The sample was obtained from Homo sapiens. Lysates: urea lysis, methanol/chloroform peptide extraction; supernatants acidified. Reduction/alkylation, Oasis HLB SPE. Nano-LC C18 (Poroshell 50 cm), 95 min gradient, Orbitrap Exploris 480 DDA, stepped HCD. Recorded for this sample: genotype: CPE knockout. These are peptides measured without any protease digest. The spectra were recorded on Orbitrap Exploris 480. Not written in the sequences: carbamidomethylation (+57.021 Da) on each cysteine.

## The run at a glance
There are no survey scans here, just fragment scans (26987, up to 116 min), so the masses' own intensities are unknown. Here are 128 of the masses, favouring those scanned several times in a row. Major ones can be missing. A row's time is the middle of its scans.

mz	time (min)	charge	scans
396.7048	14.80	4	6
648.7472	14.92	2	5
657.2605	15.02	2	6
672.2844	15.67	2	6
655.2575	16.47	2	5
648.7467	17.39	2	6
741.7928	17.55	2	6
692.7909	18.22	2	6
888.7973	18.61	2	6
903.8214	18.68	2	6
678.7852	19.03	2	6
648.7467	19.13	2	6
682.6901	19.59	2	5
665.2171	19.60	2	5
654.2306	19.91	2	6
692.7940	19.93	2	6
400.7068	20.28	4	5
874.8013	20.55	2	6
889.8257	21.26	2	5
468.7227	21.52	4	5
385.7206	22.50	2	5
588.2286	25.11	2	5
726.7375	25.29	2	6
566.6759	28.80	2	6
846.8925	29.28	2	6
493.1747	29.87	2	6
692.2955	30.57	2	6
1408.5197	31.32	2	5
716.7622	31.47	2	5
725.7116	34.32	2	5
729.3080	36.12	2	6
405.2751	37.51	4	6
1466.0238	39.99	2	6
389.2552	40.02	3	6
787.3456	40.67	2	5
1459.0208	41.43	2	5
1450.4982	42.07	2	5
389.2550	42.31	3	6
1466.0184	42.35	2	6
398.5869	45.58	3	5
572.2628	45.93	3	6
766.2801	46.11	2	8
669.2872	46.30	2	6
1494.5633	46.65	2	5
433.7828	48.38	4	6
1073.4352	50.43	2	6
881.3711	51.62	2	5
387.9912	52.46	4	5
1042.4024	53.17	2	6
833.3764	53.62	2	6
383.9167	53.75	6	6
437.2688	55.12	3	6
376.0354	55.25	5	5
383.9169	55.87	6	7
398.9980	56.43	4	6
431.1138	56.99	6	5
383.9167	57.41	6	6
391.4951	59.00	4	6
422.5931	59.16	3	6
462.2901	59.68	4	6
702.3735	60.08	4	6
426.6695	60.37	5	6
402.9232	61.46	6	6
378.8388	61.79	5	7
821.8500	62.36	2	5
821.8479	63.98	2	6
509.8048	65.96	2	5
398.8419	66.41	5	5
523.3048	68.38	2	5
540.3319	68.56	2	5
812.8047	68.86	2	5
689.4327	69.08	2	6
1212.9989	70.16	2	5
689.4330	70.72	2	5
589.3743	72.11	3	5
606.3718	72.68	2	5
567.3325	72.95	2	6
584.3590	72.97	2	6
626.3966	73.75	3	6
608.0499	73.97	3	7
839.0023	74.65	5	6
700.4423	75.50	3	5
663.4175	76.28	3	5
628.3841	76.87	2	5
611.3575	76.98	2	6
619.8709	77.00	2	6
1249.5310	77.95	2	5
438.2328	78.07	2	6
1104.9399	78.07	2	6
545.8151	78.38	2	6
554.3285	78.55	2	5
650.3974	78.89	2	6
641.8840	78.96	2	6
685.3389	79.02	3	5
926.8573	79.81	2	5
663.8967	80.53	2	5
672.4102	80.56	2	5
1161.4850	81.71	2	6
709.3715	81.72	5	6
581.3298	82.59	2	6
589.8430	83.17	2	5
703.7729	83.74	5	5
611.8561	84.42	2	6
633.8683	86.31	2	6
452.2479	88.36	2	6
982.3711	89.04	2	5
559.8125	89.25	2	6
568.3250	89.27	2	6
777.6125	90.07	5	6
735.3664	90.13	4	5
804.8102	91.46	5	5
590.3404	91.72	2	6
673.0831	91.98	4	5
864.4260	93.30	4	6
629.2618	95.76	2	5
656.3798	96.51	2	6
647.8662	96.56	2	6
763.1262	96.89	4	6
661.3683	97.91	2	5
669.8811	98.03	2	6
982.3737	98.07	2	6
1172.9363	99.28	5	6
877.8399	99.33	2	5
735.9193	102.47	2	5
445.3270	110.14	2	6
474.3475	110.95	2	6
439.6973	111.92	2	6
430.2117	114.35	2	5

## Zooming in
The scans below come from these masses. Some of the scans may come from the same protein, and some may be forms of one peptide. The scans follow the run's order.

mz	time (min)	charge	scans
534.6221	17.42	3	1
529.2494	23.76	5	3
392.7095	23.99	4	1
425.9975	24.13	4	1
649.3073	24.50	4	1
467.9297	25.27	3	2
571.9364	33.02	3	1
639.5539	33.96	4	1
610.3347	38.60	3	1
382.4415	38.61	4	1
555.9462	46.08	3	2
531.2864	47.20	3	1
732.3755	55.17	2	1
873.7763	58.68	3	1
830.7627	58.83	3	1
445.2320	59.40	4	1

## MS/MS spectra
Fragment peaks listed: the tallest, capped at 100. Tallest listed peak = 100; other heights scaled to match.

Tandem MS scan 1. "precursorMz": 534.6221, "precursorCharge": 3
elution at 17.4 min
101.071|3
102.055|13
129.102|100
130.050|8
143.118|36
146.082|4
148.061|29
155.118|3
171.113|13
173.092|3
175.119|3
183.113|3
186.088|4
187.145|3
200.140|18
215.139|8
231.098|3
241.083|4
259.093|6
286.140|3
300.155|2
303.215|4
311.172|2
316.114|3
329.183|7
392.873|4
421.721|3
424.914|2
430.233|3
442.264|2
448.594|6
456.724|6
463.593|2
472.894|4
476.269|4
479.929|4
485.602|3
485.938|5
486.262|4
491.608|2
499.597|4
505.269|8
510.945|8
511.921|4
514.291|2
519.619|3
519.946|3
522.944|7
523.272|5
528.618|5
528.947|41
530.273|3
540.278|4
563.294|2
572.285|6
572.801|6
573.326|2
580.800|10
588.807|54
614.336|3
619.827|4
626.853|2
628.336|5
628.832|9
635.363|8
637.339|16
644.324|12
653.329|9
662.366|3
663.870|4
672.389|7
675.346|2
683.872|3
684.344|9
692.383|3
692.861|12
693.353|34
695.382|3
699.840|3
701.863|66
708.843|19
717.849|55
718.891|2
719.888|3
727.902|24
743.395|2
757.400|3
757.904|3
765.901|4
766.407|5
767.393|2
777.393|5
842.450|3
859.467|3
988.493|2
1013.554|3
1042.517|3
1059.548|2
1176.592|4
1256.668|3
Candidate peptides:
  AKELTAEKRLEGQE, 99%
From: Chromogranin-A (CHGA, P10645)
Ion assignments: {"y1": 148.06, "y7": 859.47, "y7²⁺": 430.23, "y8": 988.49, "y9": 1059.55, "y9²⁺": 530.27, "y10²⁺": 580.80, "y11²⁺": 637.34, "y12²⁺": 701.86, "y13²⁺": 765.90, "y13³⁺": 510.95, "b2": 200.14, "b3": 329.18, "b4": 442.26, "b7": 743.40, "b9²⁺": 514.29, "b11²⁺": 635.36, "b12²⁺": 663.87, "b13²⁺": 727.90, "y1-H2O": 130.05, "y2-NH3": 259.09, "y3-NH3": 316.11, "y7-NH3": 842.45, "y7-NH3²⁺": 421.72, "y9-NH3": 1042.52, "y10-NH3²⁺": 572.29, "y11-NH3": 1256.67, "y11-H2O²⁺": 628.34, "y11-NH3²⁺": 628.83, "y12-H2O²⁺": 692.86, "y12-NH3²⁺": 693.35, "y13-NH3²⁺": 757.40, "b2-NH3": 183.11, "b3-H2O": 311.17, "b11-NH3²⁺": 626.85, "b13-H2O²⁺": 718.89, "precursor-H2O³⁺": 528.62, "precursor-NH3³⁺": 528.95, "int TA": 173.09, "int GQ": 186.09, "int LT-CO": 187.15, "int LT": 215.14, "imm(Q)": 101.07, "imm(E)": 102.06, "y13-NH3²⁺ M+1": 757.90, "y13²⁺ M+1": 766.41}
Probably co-isolated: AVEEPSSKDVMEKR (3+, m/z 535.60): b2 171.11, y1 175.12, b3 300.16, y2 303.22, y4 563.29, y5 662.37, y6 777.39

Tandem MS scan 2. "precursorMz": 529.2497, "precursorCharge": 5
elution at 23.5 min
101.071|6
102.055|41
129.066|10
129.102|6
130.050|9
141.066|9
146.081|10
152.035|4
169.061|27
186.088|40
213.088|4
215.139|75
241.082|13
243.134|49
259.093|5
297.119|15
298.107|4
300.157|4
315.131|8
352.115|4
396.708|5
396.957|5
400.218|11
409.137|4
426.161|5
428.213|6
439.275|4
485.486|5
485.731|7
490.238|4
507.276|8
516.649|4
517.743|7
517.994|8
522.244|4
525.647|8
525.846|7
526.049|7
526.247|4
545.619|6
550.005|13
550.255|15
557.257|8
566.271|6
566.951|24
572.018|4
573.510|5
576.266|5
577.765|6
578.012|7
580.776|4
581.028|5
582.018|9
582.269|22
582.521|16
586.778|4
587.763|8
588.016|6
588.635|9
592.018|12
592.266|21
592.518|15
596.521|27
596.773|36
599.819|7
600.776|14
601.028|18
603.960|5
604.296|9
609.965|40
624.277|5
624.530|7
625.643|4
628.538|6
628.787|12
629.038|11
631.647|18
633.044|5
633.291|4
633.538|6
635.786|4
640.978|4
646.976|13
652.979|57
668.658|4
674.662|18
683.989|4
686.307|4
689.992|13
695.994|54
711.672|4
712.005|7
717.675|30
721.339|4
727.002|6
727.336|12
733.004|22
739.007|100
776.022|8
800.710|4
Candidate peptides:
  LEGQEEEEDNRDSSM[Oxidation]KLSFRAR, 90%
From: Chromogranin-A (CHGA, P10645)
Ion assignments: {"y7²⁺": 439.28, "y10²⁺": 599.82, "y10³⁺": 400.22, "y14³⁺": 566.95, "y15³⁺": 609.97, "y16³⁺": 652.98, "y17³⁺": 695.99, "y18³⁺": 739.01, "y20³⁺": 800.71, "b2": 243.13, "b3": 300.16, "b4": 428.21, "b5": 557.26, "b6": 686.31, "a2": 215.14, "precursor-H2O⁵⁺": 525.65, "precursor-NH3⁵⁺": 525.85, "int EGQ-H2O": 297.12, "int EGQ": 315.13, "imm(Q)": 101.07, "imm(E)": 102.06, "precursor-NH3⁵⁺ M+1": 526.05, "precursor-NH3⁵⁺ M+2": 526.25}

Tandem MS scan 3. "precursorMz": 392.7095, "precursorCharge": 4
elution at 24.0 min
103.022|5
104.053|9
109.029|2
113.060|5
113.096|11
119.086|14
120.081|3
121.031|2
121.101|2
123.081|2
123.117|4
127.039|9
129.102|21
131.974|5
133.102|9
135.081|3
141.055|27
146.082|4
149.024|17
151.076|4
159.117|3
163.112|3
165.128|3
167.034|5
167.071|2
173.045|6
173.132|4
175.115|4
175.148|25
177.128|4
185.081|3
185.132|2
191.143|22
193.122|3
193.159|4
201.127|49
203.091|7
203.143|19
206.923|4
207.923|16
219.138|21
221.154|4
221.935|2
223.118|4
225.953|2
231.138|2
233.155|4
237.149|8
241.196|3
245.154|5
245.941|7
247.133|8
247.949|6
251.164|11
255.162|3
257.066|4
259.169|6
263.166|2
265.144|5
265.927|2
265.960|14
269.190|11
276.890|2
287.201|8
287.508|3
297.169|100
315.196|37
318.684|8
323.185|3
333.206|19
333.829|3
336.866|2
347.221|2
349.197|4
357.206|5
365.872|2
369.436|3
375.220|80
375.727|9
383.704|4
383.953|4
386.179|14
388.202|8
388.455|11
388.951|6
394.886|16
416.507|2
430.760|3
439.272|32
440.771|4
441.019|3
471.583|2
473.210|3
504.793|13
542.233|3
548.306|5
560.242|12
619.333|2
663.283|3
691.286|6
Candidate peptides:
  NRDSSMKLSFRAR, 99%
From: Chromogranin-A (CHGA, P10645)
Ion assignments: {"y5²⁺": 318.68, "y6²⁺": 375.22, "y7²⁺": 439.27, "y8²⁺": 504.79, "y8³⁺": 336.87, "y9²⁺": 548.31, "y9³⁺": 365.87, "y10³⁺": 394.89, "b3": 386.18, "b4": 473.21, "b5": 560.24, "b6": 691.29, "y3-NH3²⁺": 193.12, "y5-NH3": 619.33, "y7-NH3²⁺": 430.76, "b3-NH3²⁺": 185.08, "b5-H2O": 542.23, "precursor-H2O⁴⁺": 388.20, "precursor-NH3⁴⁺": 388.46, "imm(M)": 104.05, "imm(F)": 120.08}

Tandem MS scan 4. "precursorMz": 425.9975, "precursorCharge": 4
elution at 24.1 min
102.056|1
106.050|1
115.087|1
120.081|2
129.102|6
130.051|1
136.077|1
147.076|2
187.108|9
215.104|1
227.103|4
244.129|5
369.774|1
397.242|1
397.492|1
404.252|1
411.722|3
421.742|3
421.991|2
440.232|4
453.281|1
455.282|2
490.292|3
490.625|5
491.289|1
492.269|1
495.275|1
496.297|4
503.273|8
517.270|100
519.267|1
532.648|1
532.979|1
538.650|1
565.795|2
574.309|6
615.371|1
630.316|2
Candidate peptides:
  ARAYGFRGPGPQLRR-[Amidated], 90%
From: Chromogranin-A (CHGA, P10645)
Ion assignments: {"b5": 519.27, "b7²⁺": 411.72, "b8²⁺": 440.23, "b10²⁺": 517.27, "b11²⁺": 565.80, "precursor-NH3⁴⁺": 421.74, "imm(F)": 120.08, "imm(Y)": 136.08, "precursor-NH3⁴⁺ M+1": 421.99}

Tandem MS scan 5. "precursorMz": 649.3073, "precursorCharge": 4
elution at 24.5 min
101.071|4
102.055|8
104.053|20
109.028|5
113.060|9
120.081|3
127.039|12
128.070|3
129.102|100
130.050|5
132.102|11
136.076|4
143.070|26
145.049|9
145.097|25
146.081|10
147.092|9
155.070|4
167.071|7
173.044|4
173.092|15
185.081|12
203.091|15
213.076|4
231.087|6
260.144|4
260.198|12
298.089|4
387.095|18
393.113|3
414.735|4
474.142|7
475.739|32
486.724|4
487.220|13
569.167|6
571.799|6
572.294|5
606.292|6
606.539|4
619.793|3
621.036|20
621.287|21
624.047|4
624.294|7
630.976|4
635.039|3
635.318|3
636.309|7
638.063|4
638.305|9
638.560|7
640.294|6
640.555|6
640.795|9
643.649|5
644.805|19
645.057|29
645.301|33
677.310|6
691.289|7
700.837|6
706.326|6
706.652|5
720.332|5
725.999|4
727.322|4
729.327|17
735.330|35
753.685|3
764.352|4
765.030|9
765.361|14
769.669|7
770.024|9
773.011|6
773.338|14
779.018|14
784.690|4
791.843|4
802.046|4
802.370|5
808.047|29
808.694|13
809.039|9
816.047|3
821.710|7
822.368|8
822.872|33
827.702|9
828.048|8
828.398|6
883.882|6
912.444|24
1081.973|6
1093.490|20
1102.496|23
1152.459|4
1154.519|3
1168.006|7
Candidate peptides:
  TAEKRLEGQEEEEDNRDSSMKL, 99%
From: Chromogranin-A (CHGA, P10645)
Ion assignments: {"y1": 132.10, "y2": 260.20, "y8²⁺": 475.74, "y15²⁺": 883.88, "y19³⁺": 765.03, "y20³⁺": 808.05, "y21⁴⁺": 624.05, "b2": 173.09, "b7²⁺": 414.74, "b10²⁺": 571.80, "b11²⁺": 636.31, "b12²⁺": 700.84, "b13²⁺": 765.36, "b14²⁺": 822.87, "b17³⁺": 677.31, "b18³⁺": 706.33, "b19²⁺": 1102.50, "b19³⁺": 735.33, "b20²⁺": 1168.01, "b20³⁺": 779.02, "b21³⁺": 821.71, "b19-H2O²⁺": 1093.49, "a2": 145.10, "precursor-H2O⁴⁺": 644.81, "precursor-NH3⁴⁺": 645.06, "imm(Q)": 101.07, "imm(E)": 102.06, "imm(M)": 104.05, "y21⁴⁺ M+1": 624.29, "precursor-NH3⁴⁺ M+1": 645.30}

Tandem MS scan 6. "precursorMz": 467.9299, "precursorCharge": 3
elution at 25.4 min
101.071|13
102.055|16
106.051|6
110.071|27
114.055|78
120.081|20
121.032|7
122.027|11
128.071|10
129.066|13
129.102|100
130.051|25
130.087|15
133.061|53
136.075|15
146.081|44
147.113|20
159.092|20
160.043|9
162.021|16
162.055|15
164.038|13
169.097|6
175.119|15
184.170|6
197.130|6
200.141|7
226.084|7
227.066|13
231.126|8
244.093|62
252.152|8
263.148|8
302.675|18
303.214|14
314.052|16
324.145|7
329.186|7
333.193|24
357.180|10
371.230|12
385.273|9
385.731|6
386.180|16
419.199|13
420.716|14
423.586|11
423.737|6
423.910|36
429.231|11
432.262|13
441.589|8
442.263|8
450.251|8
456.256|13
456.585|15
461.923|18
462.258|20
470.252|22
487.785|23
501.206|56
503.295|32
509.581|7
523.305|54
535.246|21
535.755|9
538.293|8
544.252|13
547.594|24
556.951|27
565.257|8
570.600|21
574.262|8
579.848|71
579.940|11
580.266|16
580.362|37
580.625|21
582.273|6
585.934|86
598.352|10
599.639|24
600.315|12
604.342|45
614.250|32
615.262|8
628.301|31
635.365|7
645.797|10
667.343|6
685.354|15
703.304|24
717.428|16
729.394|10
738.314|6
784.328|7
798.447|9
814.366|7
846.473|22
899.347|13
Candidate peptides:
  DQLAKELTAEKR, 99%
From: Chromogranin-A (CHGA, P10645)
Ion assignments: {"y1": 175.12, "y2": 303.21, "y3": 432.26, "y4": 503.30, "y4²⁺": 252.15, "y5": 604.34, "y5²⁺": 302.68, "y6": 717.43, "y7": 846.47, "y7²⁺": 423.74, "y8²⁺": 487.79, "y9²⁺": 523.31, "y10²⁺": 579.85, "b2": 244.09, "b3": 357.18, "b6": 685.35, "b7": 798.45, "b8²⁺": 450.25, "y11-NH3²⁺": 635.37, "b2-H2O": 226.08, "b2-NH3": 227.07, "b5-H2O": 538.29, "b6-H2O": 667.34, "a3": 329.19, "precursor-H2O³⁺": 461.92, "precursor-NH3³⁺": 462.26, "int KEL": 371.23, "imm(Q)": 101.07, "imm(E)": 102.06}

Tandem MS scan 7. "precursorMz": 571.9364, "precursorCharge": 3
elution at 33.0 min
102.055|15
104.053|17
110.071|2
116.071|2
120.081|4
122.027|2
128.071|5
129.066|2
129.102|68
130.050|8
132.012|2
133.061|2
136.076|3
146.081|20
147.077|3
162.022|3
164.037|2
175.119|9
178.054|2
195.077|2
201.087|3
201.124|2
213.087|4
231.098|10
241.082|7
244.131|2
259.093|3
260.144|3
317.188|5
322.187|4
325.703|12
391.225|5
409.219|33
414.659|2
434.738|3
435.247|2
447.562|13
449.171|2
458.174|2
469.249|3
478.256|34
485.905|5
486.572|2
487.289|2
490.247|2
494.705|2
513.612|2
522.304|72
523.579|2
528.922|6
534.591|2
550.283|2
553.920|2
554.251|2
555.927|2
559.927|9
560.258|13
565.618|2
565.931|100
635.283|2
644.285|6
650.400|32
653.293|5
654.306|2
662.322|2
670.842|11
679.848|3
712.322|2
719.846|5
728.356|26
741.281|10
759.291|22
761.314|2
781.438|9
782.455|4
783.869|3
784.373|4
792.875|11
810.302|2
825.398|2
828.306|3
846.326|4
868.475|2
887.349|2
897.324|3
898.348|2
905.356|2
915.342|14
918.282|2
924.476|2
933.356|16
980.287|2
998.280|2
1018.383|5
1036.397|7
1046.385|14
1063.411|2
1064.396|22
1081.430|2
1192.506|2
Candidate peptides:
  EEDNRDSSMKLSFR, 99%
From: Chromogranin-A (CHGA, P10645)
Ion assignments: {"y1": 175.12, "y2": 322.19, "y3": 409.22, "y4": 522.30, "y5": 650.40, "y5²⁺": 325.70, "y6": 781.44, "y6²⁺": 391.23, "y7": 868.48, "y7²⁺": 434.74, "y8²⁺": 478.26, "y11²⁺": 670.84, "y11³⁺": 447.56, "y12²⁺": 728.36, "y12³⁺": 485.91, "y13²⁺": 792.88, "y13³⁺": 528.92, "b2": 259.09, "b6": 759.29, "b7": 846.33, "b8": 933.36, "b9": 1064.40, "b11²⁺": 653.29, "y5-NH3²⁺": 317.19, "y8-H2O²⁺": 469.25, "y11-NH3²⁺": 662.32, "y12-NH3²⁺": 719.85, "y13-H2O²⁺": 783.87, "b2-H2O": 241.08, "b6-H2O": 741.28, "b7-H2O": 828.31, "b7-H2O²⁺": 414.66, "b8-H2O": 915.34, "b8-H2O²⁺": 458.17, "b9-H2O": 1046.39, "b11-H2O²⁺": 644.29, "a1": 102.06, "a2": 231.10, "a8": 905.36, "a9": 1036.40, "precursor-H2O³⁺": 565.93, "int LS": 201.12, "int MK": 260.14, "imm(M)": 104.05, "imm(F)": 120.08, "y13-H2O²⁺ M+1": 784.37}

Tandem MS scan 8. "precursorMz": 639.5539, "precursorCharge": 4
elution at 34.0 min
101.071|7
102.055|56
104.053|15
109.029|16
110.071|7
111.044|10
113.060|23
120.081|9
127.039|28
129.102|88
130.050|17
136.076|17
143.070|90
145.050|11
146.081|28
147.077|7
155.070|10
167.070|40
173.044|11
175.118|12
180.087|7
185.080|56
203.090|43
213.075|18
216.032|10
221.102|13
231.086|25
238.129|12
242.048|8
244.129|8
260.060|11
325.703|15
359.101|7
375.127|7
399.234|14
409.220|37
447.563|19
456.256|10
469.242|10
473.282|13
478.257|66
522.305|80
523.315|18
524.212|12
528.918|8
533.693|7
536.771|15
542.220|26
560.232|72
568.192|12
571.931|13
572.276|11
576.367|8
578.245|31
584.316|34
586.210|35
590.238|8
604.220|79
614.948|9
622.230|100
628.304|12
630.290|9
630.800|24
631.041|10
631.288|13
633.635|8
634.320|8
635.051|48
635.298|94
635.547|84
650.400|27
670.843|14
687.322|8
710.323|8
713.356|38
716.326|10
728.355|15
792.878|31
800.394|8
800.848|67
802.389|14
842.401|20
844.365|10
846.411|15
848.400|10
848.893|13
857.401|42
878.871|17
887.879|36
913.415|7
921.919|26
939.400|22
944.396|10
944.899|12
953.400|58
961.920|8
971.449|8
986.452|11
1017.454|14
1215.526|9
Relative to scan 7, this peptide measures about 841.40 Da heavier. The peaks in common include that scan's y5, y5²⁺, y8²⁺, y11²⁺, y11³⁺, y12²⁺, y13²⁺ and y13³⁺.
Candidate peptides:
  RLEGQEEEEDNRDSSMKLSFR, 99%
From: Chromogranin-A (CHGA, P10645)
Ion assignments: {"y1": 175.12, "y3": 409.22, "y4": 522.31, "y5": 650.40, "y5²⁺": 325.70, "y8²⁺": 478.26, "y11²⁺": 670.84, "y11³⁺": 447.56, "y12²⁺": 728.36, "y13²⁺": 792.88, "y13³⁺": 528.92, "y14²⁺": 857.40, "y14³⁺": 571.93, "y15²⁺": 921.92, "y15³⁺": 614.95, "b3": 399.23, "b4": 456.26, "b5": 584.32, "b6": 713.36, "b7": 842.40, "b8": 971.45, "b10": 1215.53, "b13²⁺": 800.85, "b14²⁺": 844.37, "b15²⁺": 887.88, "b16²⁺": 953.40, "b17²⁺": 1017.45, "b18³⁺": 716.33, "y14-H2O²⁺": 848.40, "y14-NH3²⁺": 848.89, "y15-NH3²⁺": 913.42, "b15-H2O²⁺": 878.87, "b16-H2O²⁺": 944.40, "precursor-H2O⁴⁺": 635.05, "precursor-NH3⁴⁺": 635.30, "imm(Q)": 101.07, "imm(E)": 102.06, "imm(M)": 104.05, "imm(F)": 120.08, "precursor-NH3⁴⁺ M+1": 635.55, "b16-H2O²⁺ M+1": 944.90}

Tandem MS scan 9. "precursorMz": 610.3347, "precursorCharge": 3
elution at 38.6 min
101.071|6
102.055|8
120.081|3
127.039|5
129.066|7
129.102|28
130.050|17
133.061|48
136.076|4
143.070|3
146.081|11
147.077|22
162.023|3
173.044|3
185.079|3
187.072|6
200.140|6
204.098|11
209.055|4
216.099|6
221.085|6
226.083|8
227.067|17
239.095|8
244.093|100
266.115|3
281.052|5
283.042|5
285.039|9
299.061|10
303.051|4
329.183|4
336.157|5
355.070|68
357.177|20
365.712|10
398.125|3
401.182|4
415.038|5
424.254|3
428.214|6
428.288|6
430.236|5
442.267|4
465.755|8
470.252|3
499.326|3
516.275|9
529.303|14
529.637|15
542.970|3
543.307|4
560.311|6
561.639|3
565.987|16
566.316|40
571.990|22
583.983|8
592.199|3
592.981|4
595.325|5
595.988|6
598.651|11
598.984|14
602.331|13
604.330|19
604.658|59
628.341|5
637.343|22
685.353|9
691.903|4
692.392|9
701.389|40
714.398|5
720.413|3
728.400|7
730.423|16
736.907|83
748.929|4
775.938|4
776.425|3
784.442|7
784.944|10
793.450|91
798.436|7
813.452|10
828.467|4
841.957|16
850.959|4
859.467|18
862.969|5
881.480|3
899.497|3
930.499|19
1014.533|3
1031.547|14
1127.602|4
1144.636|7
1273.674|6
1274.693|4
Against scan 6, this peptide measures about 427.21 Da heavier. Recurring here: scan 6's b2, b3, b6 and b7. Moved by the same mass, divided by the ion's charge: scan 6's y1 to 602.33 (y5 here), y2 to 730.42 (y6 here), y3 to 859.47 (y7 here), y4 to 930.50 (y8 here), y4²⁺ to 465.76 (y8²⁺ here).
Candidate peptides:
  DQLAKELTAEKRLEGQ, 99%
From: Chromogranin-A (CHGA, P10645)
Ion assignments: {"y1": 147.08, "y2": 204.10, "y5": 602.33, "y6": 730.42, "y6²⁺": 365.71, "y7": 859.47, "y7²⁺": 430.24, "y8": 930.50, "y8²⁺": 465.76, "y9": 1031.55, "y9²⁺": 516.28, "y10": 1144.64, "y11": 1273.67, "y11²⁺": 637.34, "y12²⁺": 701.39, "y13²⁺": 736.91, "y14²⁺": 793.45, "y14³⁺": 529.30, "y15³⁺": 571.99, "b2": 244.09, "b3": 357.18, "b4": 428.21, "b6": 685.35, "b7": 798.44, "b12²⁺": 692.39, "b13²⁺": 748.93, "b14²⁺": 813.45, "b15²⁺": 841.96, "y1-H2O": 129.07, "y1-NH3": 130.05, "y2-NH3": 187.07, "y9-NH3": 1014.53, "y10-NH3": 1127.60, "y11-H2O²⁺": 628.34, "y13-NH3²⁺": 728.40, "y14-H2O²⁺": 784.44, "y14-NH3²⁺": 784.94, "b2-H2O": 226.08, "b2-NH3": 227.07, "b8-H2O": 881.48, "a2": 216.10, "a3": 329.18, "precursor-H2O³⁺": 604.33, "precursor-NH3³⁺": 604.66, "int AK": 200.14, "int LAKE": 442.27, "imm(Q)": 101.07, "imm(E)": 102.06, "y14³⁺ M+1": 529.64}

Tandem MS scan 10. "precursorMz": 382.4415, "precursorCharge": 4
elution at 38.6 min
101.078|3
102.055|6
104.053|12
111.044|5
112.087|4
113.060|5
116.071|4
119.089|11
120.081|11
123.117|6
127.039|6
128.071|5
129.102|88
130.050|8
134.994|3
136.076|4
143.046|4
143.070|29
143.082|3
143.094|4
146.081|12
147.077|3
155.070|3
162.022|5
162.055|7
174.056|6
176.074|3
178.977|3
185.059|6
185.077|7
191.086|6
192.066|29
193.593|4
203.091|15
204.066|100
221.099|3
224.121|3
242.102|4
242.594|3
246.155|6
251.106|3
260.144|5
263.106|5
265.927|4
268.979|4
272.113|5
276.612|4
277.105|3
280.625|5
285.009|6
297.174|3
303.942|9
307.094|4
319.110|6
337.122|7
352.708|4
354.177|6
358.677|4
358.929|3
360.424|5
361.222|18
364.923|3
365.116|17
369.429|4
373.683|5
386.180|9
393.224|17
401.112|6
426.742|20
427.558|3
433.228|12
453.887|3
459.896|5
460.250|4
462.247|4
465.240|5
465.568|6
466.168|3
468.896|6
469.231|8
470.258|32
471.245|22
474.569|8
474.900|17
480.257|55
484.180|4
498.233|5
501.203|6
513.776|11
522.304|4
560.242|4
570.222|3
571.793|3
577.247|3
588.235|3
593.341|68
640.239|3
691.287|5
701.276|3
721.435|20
Candidate peptides:
  DNRDSSMKLSFRA, 99%
From: Chromogranin-A (CHGA, P10645)
Ion assignments: {"y2": 246.16, "y3": 393.22, "y4": 480.26, "y5": 593.34, "y5²⁺": 297.17, "y6": 721.44, "y6²⁺": 361.22, "y7²⁺": 426.74, "y8²⁺": 470.26, "y9²⁺": 513.78, "y11³⁺": 433.23, "y12³⁺": 471.25, "b3": 386.18, "b3²⁺": 193.59, "b4": 501.20, "b4²⁺": 251.11, "b5": 588.24, "y4-H2O": 462.25, "y6-NH3²⁺": 352.71, "b3-NH3²⁺": 185.08, "b4-NH3": 484.18, "b4-H2O²⁺": 242.10, "b4-NH3²⁺": 242.59, "b5-H2O": 570.22, "a5": 560.24, "imm(M)": 104.05, "imm(R-NH3)": 112.09, "imm(F)": 120.08}

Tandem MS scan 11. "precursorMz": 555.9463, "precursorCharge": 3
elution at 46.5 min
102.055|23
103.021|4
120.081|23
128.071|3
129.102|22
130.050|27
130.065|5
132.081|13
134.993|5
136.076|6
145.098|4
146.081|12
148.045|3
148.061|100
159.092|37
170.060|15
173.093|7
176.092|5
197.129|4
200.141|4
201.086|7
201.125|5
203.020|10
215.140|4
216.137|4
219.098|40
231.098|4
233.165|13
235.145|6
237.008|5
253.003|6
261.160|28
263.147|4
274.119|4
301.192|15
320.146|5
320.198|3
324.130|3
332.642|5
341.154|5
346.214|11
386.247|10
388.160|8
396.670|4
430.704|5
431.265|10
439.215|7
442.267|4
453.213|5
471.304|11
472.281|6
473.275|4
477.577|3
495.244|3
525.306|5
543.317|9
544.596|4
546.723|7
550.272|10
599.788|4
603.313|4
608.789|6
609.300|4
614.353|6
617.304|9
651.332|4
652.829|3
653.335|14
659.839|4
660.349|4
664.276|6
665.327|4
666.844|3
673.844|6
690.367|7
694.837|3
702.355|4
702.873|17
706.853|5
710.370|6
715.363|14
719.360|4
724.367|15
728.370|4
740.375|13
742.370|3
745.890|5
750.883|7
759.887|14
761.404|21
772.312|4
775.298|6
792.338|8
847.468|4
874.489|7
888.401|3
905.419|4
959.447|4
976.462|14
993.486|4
Candidate peptides:
  WSKM[Oxidation]DQLAKELTAE, 99%
From: Chromogranin-A (CHGA, P10645)
Ion assignments: {"y1": 148.06, "y2": 219.10, "y3": 320.15, "y6": 690.37, "y7": 761.40, "y8": 874.49, "y13²⁺": 740.38, "b2": 274.12, "b5": 664.28, "b5²⁺": 332.64, "b6": 792.34, "b6²⁺": 396.67, "b7": 905.42, "b7²⁺": 453.21, "b8": 976.46, "b10²⁺": 617.30, "b11²⁺": 673.84, "b12²⁺": 724.37, "b13²⁺": 759.89, "y1-H2O": 130.05, "y2-H2O": 201.09, "b5-NH3²⁺": 324.13, "b6-NH3²⁺": 388.16, "b7-NH3": 888.40, "b10-NH3²⁺": 608.79, "b11-NH3²⁺": 665.33, "b12-H2O²⁺": 715.36, "b13-H2O²⁺": 750.88, "precursor-NH3³⁺": 550.27, "int TA-CO": 145.10, "int TA": 173.09, "int LT-H2O": 197.13, "int AK": 200.14, "int LT": 215.14, "int LAKE": 442.27, "int KELT": 472.28, "imm(E)": 102.06, "imm(W)": 159.09}

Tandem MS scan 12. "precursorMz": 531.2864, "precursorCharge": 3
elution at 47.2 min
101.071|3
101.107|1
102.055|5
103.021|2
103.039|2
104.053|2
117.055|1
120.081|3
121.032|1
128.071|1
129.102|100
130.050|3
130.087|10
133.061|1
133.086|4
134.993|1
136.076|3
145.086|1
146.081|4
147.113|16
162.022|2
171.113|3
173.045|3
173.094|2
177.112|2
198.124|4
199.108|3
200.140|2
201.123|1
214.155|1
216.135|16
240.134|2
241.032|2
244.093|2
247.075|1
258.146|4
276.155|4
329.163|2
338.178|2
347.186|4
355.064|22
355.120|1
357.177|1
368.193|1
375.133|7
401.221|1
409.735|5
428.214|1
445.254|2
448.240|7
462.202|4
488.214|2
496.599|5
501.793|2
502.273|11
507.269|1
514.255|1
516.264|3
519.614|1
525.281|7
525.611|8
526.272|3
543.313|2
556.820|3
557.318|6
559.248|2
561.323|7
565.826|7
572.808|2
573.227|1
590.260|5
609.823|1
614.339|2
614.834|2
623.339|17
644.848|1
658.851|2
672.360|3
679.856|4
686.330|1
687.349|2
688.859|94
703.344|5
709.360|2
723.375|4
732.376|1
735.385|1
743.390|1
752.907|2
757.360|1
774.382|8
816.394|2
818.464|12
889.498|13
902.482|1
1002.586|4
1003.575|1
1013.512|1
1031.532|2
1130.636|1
Candidate peptides:
  SKMDQLAKELTAEK, 99%
From: Chromogranin-A (CHGA, P10645)
Ion assignments: {"y1": 147.11, "y2": 276.16, "y4": 448.24, "y5": 561.32, "y7": 818.46, "y7²⁺": 409.74, "y8": 889.50, "y8²⁺": 445.25, "y9": 1002.59, "y9²⁺": 501.79, "y10": 1130.64, "y10²⁺": 565.83, "y12²⁺": 688.86, "y13²⁺": 752.91, "y13³⁺": 502.27, "b2": 216.14, "b4": 462.20, "b5": 590.26, "b6": 703.34, "b7": 774.38, "b8": 902.48, "b9": 1031.53, "b9²⁺": 516.26, "b10²⁺": 572.81, "b12²⁺": 658.85, "b13²⁺": 723.38, "y1-H2O": 129.10, "y1-NH3": 130.09, "y2-H2O": 258.15, "y5-H2O": 543.31, "y6-H2O": 672.36, "y7-NH3²⁺": 401.22, "y10-H2O²⁺": 556.82, "y10-NH3²⁺": 557.32, "y11-H2O²⁺": 614.34, "y12-H2O²⁺": 679.86, "b2-H2O": 198.12, "b2-NH3": 199.11, "b3-H2O": 329.16, "b7-NH3": 757.36, "b9-H2O": 1013.51, "precursor-H2O³⁺": 525.28, "precursor-NH3³⁺": 525.61, "int TA": 173.09, "int AK": 200.14, "int DQ": 244.09, "int MD": 247.08, "int DQL": 357.18, "int MDQ": 375.13, "int DQLA": 428.21, "imm(Q)": 101.07, "imm(K)": 101.11, "imm(E)": 102.06, "imm(M)": 104.05}

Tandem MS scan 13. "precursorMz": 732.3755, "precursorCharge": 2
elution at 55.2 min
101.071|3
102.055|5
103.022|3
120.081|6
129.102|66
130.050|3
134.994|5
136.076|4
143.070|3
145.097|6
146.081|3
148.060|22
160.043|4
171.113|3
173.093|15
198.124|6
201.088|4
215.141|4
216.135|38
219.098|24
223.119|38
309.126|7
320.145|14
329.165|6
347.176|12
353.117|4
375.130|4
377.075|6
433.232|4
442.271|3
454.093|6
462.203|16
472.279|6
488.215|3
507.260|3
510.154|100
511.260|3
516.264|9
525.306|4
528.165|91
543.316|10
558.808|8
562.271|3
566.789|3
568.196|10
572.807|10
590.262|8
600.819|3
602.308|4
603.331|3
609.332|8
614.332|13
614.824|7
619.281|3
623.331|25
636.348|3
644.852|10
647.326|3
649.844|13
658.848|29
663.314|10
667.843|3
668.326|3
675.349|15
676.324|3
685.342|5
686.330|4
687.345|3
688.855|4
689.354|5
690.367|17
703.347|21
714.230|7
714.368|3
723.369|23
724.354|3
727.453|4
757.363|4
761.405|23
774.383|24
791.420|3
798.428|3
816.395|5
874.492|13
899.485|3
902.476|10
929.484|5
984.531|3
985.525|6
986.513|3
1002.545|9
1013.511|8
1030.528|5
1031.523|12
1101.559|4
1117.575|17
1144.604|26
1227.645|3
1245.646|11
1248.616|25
Relative to scan 12, this peptide measures about 128.10 Da lighter. Shared peaks include that scan's b5, b6, b7, b8, b9, b9²⁺, b10²⁺ and b12²⁺. Moved by the same mass: scan 12's y4 to 320.15 (y3 here), y5 to 433.23 (y4 here), y7 to 690.37 (y6 here), y8 to 761.41 (y7 here), y9 to 874.49 (y8 here).
Candidate peptides:
  SKMDQLAKELTAE, 99%
From: Chromogranin-A (CHGA, P10645)
Ion assignments: {"y1": 148.06, "y2": 219.10, "y3": 320.15, "y4": 433.23, "y5": 562.27, "y6": 690.37, "y7": 761.41, "y8": 874.49, "y9": 1002.55, "y10": 1117.58, "y11": 1248.62, "y12²⁺": 688.86, "b2": 216.14, "b3": 347.18, "b4": 462.20, "b5": 590.26, "b6": 703.35, "b7": 774.38, "b8": 902.48, "b9": 1031.52, "b9²⁺": 516.26, "b10": 1144.60, "b10²⁺": 572.81, "b11": 1245.65, "b11²⁺": 623.33, "b12²⁺": 658.85, "y1-H2O": 130.05, "y2-H2O": 201.09, "y9-H2O": 984.53, "y9-NH3": 985.53, "b2-H2O": 198.12, "b3-H2O": 329.17, "b7-NH3": 757.36, "b9-H2O": 1013.51, "b9-H2O²⁺": 507.26, "b11-H2O": 1227.65, "b12-H2O²⁺": 649.84, "a6": 675.35, "precursor-H2O²⁺": 723.37, "int TA-CO": 145.10, "int TA": 173.09, "int LT": 215.14, "int KELT": 472.28, "int MDQL": 488.22, "imm(Q)": 101.07, "imm(E)": 102.06, "y12²⁺ M+1": 689.35}

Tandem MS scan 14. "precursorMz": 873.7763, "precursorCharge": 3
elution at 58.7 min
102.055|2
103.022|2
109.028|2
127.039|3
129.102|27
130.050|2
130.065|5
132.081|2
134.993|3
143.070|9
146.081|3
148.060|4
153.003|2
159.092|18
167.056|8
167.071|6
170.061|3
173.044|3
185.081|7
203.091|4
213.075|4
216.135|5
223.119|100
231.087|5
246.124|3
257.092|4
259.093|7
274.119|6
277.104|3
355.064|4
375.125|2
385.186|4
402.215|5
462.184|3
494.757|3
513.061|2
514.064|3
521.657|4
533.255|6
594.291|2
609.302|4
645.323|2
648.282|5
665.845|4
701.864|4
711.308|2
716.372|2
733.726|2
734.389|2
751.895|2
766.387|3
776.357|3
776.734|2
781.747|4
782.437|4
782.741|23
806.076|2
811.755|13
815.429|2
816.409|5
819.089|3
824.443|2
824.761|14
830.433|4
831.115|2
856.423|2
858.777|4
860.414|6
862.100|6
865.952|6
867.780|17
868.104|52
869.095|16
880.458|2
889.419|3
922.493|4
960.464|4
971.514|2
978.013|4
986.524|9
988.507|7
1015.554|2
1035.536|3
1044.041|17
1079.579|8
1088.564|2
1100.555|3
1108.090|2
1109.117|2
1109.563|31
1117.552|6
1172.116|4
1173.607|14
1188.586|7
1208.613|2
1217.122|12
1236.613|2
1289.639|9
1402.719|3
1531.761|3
Against scan 11, this peptide measures about 953.49 Da heavier. Recurring here: that scan's b2 and y1. Moved by the same mass, divided by the ion's charge: that scan's y13²⁺ to 1217.12 (y21²⁺ here).
Candidate peptides:
  WSKMDQLAKELTAEKRLEGQEE, 99%
From: Chromogranin-A (CHGA, P10645)
Ion assignments: {"y1": 148.06, "y2": 277.10, "y4": 462.18, "y7": 860.41, "y8": 988.51, "y8²⁺": 494.76, "y9": 1117.55, "y10": 1188.59, "y11": 1289.64, "y11²⁺": 645.32, "y12": 1402.72, "y12²⁺": 701.86, "y13": 1531.76, "y13²⁺": 766.39, "y14²⁺": 830.43, "y15²⁺": 865.95, "y16²⁺": 922.49, "y17²⁺": 986.52, "y18²⁺": 1044.04, "y19²⁺": 1109.56, "y20²⁺": 1173.61, "y20³⁺": 782.74, "y21²⁺": 1217.12, "y21³⁺": 811.76, "b2": 274.12, "b3": 402.22, "b4": 533.26, "b5": 648.28, "b7": 889.42, "b8": 960.46, "b9": 1088.56, "b10²⁺": 609.30, "b11²⁺": 665.85, "b12²⁺": 716.37, "b13²⁺": 751.90, "b14²⁺": 816.41, "b15²⁺": 880.46, "b18²⁺": 1079.58, "b19²⁺": 1108.09, "b20²⁺": 1172.12, "y1-H2O": 130.05, "y2-H2O": 259.09, "y17-NH3²⁺": 978.01, "y19-H2O²⁺": 1100.56, "y21-NH3²⁺": 1208.61, "b3-NH3": 385.19, "a2": 246.12, "precursor-H2O³⁺": 867.78, "precursor-NH3³⁺": 868.10, "int SK": 216.14, "imm(E)": 102.06, "imm(W)": 159.09}

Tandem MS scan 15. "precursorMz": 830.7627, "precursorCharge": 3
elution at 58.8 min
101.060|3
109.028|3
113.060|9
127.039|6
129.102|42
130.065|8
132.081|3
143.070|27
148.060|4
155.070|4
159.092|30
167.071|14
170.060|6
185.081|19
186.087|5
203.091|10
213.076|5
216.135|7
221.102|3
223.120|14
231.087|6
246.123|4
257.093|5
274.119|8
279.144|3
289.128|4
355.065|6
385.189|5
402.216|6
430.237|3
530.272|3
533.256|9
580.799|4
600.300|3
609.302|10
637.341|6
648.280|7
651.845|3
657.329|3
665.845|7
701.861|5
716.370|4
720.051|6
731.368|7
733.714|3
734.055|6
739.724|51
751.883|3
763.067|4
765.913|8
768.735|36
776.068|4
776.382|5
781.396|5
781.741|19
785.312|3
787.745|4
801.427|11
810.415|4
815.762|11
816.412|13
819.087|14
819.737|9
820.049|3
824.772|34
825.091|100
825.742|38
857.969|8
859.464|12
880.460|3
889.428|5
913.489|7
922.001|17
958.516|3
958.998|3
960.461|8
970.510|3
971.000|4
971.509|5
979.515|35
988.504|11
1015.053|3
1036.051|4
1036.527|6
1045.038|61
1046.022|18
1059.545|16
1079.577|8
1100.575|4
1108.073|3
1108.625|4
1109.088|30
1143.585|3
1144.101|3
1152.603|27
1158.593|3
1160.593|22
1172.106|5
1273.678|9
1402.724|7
Compared with scan 14, this peptide measures about 129.04 Da lighter. The peaks in common include scan 14's b12²⁺, b13²⁺, b14²⁺, b15²⁺, b18²⁺, b19²⁺, b20²⁺ and y1. Moved by the same mass, divided by the ion's charge: that scan's y7 to 731.37 (y6 here), y8 to 859.46 (y7 here), y8²⁺ to 430.24 (y7²⁺ here), y9 to 988.50 (y8 here), y10 to 1059.55 (y9 here).
Candidate peptides:
  WSKMDQLAKELTAEKRLEGQE, 99%
From: Chromogranin-A (CHGA, P10645)
Ion assignments: {"y1": 148.06, "y6": 731.37, "y7": 859.46, "y7²⁺": 430.24, "y8": 988.50, "y9": 1059.55, "y9²⁺": 530.27, "y10": 1160.59, "y10²⁺": 580.80, "y11": 1273.68, "y11²⁺": 637.34, "y12": 1402.72, "y12²⁺": 701.86, "y13²⁺": 765.91, "y14²⁺": 801.43, "y15²⁺": 857.97, "y16²⁺": 922.00, "y17²⁺": 979.52, "y18²⁺": 1045.04, "y19²⁺": 1109.09, "y19³⁺": 739.72, "y20²⁺": 1152.60, "y20³⁺": 768.74, "b2": 274.12, "b3": 402.22, "b4": 533.26, "b5": 648.28, "b7": 889.43, "b8": 960.46, "b10²⁺": 609.30, "b11²⁺": 665.85, "b12²⁺": 716.37, "b13²⁺": 751.88, "b14²⁺": 816.41, "b15²⁺": 880.46, "b16²⁺": 958.52, "b17²⁺": 1015.05, "b18²⁺": 1079.58, "b19²⁺": 1108.07, "b20²⁺": 1172.11, "y8-H2O": 970.51, "y16-NH3²⁺": 913.49, "y17-NH3²⁺": 971.00, "y18-NH3²⁺": 1036.53, "y19-NH3²⁺": 1100.58, "y20-NH3²⁺": 1144.10, "b3-NH3": 385.19, "b10-H2O²⁺": 600.30, "b11-NH3²⁺": 657.33, "a2": 246.12, "precursor-NH3³⁺": 825.09, "int GQ": 186.09, "int SK": 216.14, "imm(W)": 159.09, "y17-NH3²⁺ M+1": 971.51}

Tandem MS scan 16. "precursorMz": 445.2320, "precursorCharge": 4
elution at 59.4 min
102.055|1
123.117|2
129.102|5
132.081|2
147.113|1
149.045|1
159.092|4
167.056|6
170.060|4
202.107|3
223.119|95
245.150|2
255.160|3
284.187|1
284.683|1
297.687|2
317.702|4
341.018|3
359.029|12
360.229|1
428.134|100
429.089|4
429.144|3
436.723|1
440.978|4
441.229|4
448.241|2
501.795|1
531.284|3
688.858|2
Against scan 12, the neutral mass is about 186.06 Da heavier. Recurring here: that scan's y1, y4, y9²⁺ and y12²⁺.
Candidate peptides:
  WSKMDQLAKELTAEK, 90%
From: Chromogranin-A (CHGA, P10645)
Ion assignments: {"y1": 147.11, "y4": 448.24, "y9²⁺": 501.80, "y12²⁺": 688.86, "y14³⁺": 531.28, "y1-H2O": 129.10, "precursor-NH3⁴⁺": 440.98, "imm(E)": 102.06, "imm(W)": 159.09, "precursor-NH3⁴⁺ M+1": 441.23}

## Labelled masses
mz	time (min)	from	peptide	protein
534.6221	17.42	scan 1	AKELTAEKRLEGQE	CHGA
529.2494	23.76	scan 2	LEGQEEEEDNRDSSM[Oxidation]KLSFRAR	CHGA
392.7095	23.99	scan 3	NRDSSMKLSFRAR	CHGA
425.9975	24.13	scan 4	ARAYGFRGPGPQLRR-[Amidated]	CHGA
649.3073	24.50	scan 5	TAEKRLEGQEEEEDNRDSSMKL	CHGA
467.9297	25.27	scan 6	DQLAKELTAEKR	CHGA
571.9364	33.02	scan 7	EEDNRDSSMKLSFR	CHGA
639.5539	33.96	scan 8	RLEGQEEEEDNRDSSMKLSFR	CHGA
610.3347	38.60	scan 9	DQLAKELTAEKRLEGQ	CHGA
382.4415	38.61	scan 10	DNRDSSMKLSFRA	CHGA
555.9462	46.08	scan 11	WSKM[Oxidation]DQLAKELTAE	CHGA
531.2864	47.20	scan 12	SKMDQLAKELTAEK	CHGA
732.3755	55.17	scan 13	SKMDQLAKELTAE	CHGA
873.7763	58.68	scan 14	WSKMDQLAKELTAEKRLEGQEE	CHGA
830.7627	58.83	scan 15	WSKMDQLAKELTAEKRLEGQE	CHGA
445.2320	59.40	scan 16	WSKMDQLAKELTAEK	CHGA

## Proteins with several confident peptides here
- Scans 1, 2, 3, 4, 5, 6, 7, 8, 9, 10, 11, 12, 13, 14, 15 and 16: 16 peptides of Chromogranin-A (CHGA, P10645). These scans cover residues 342-392 of its 457 residues.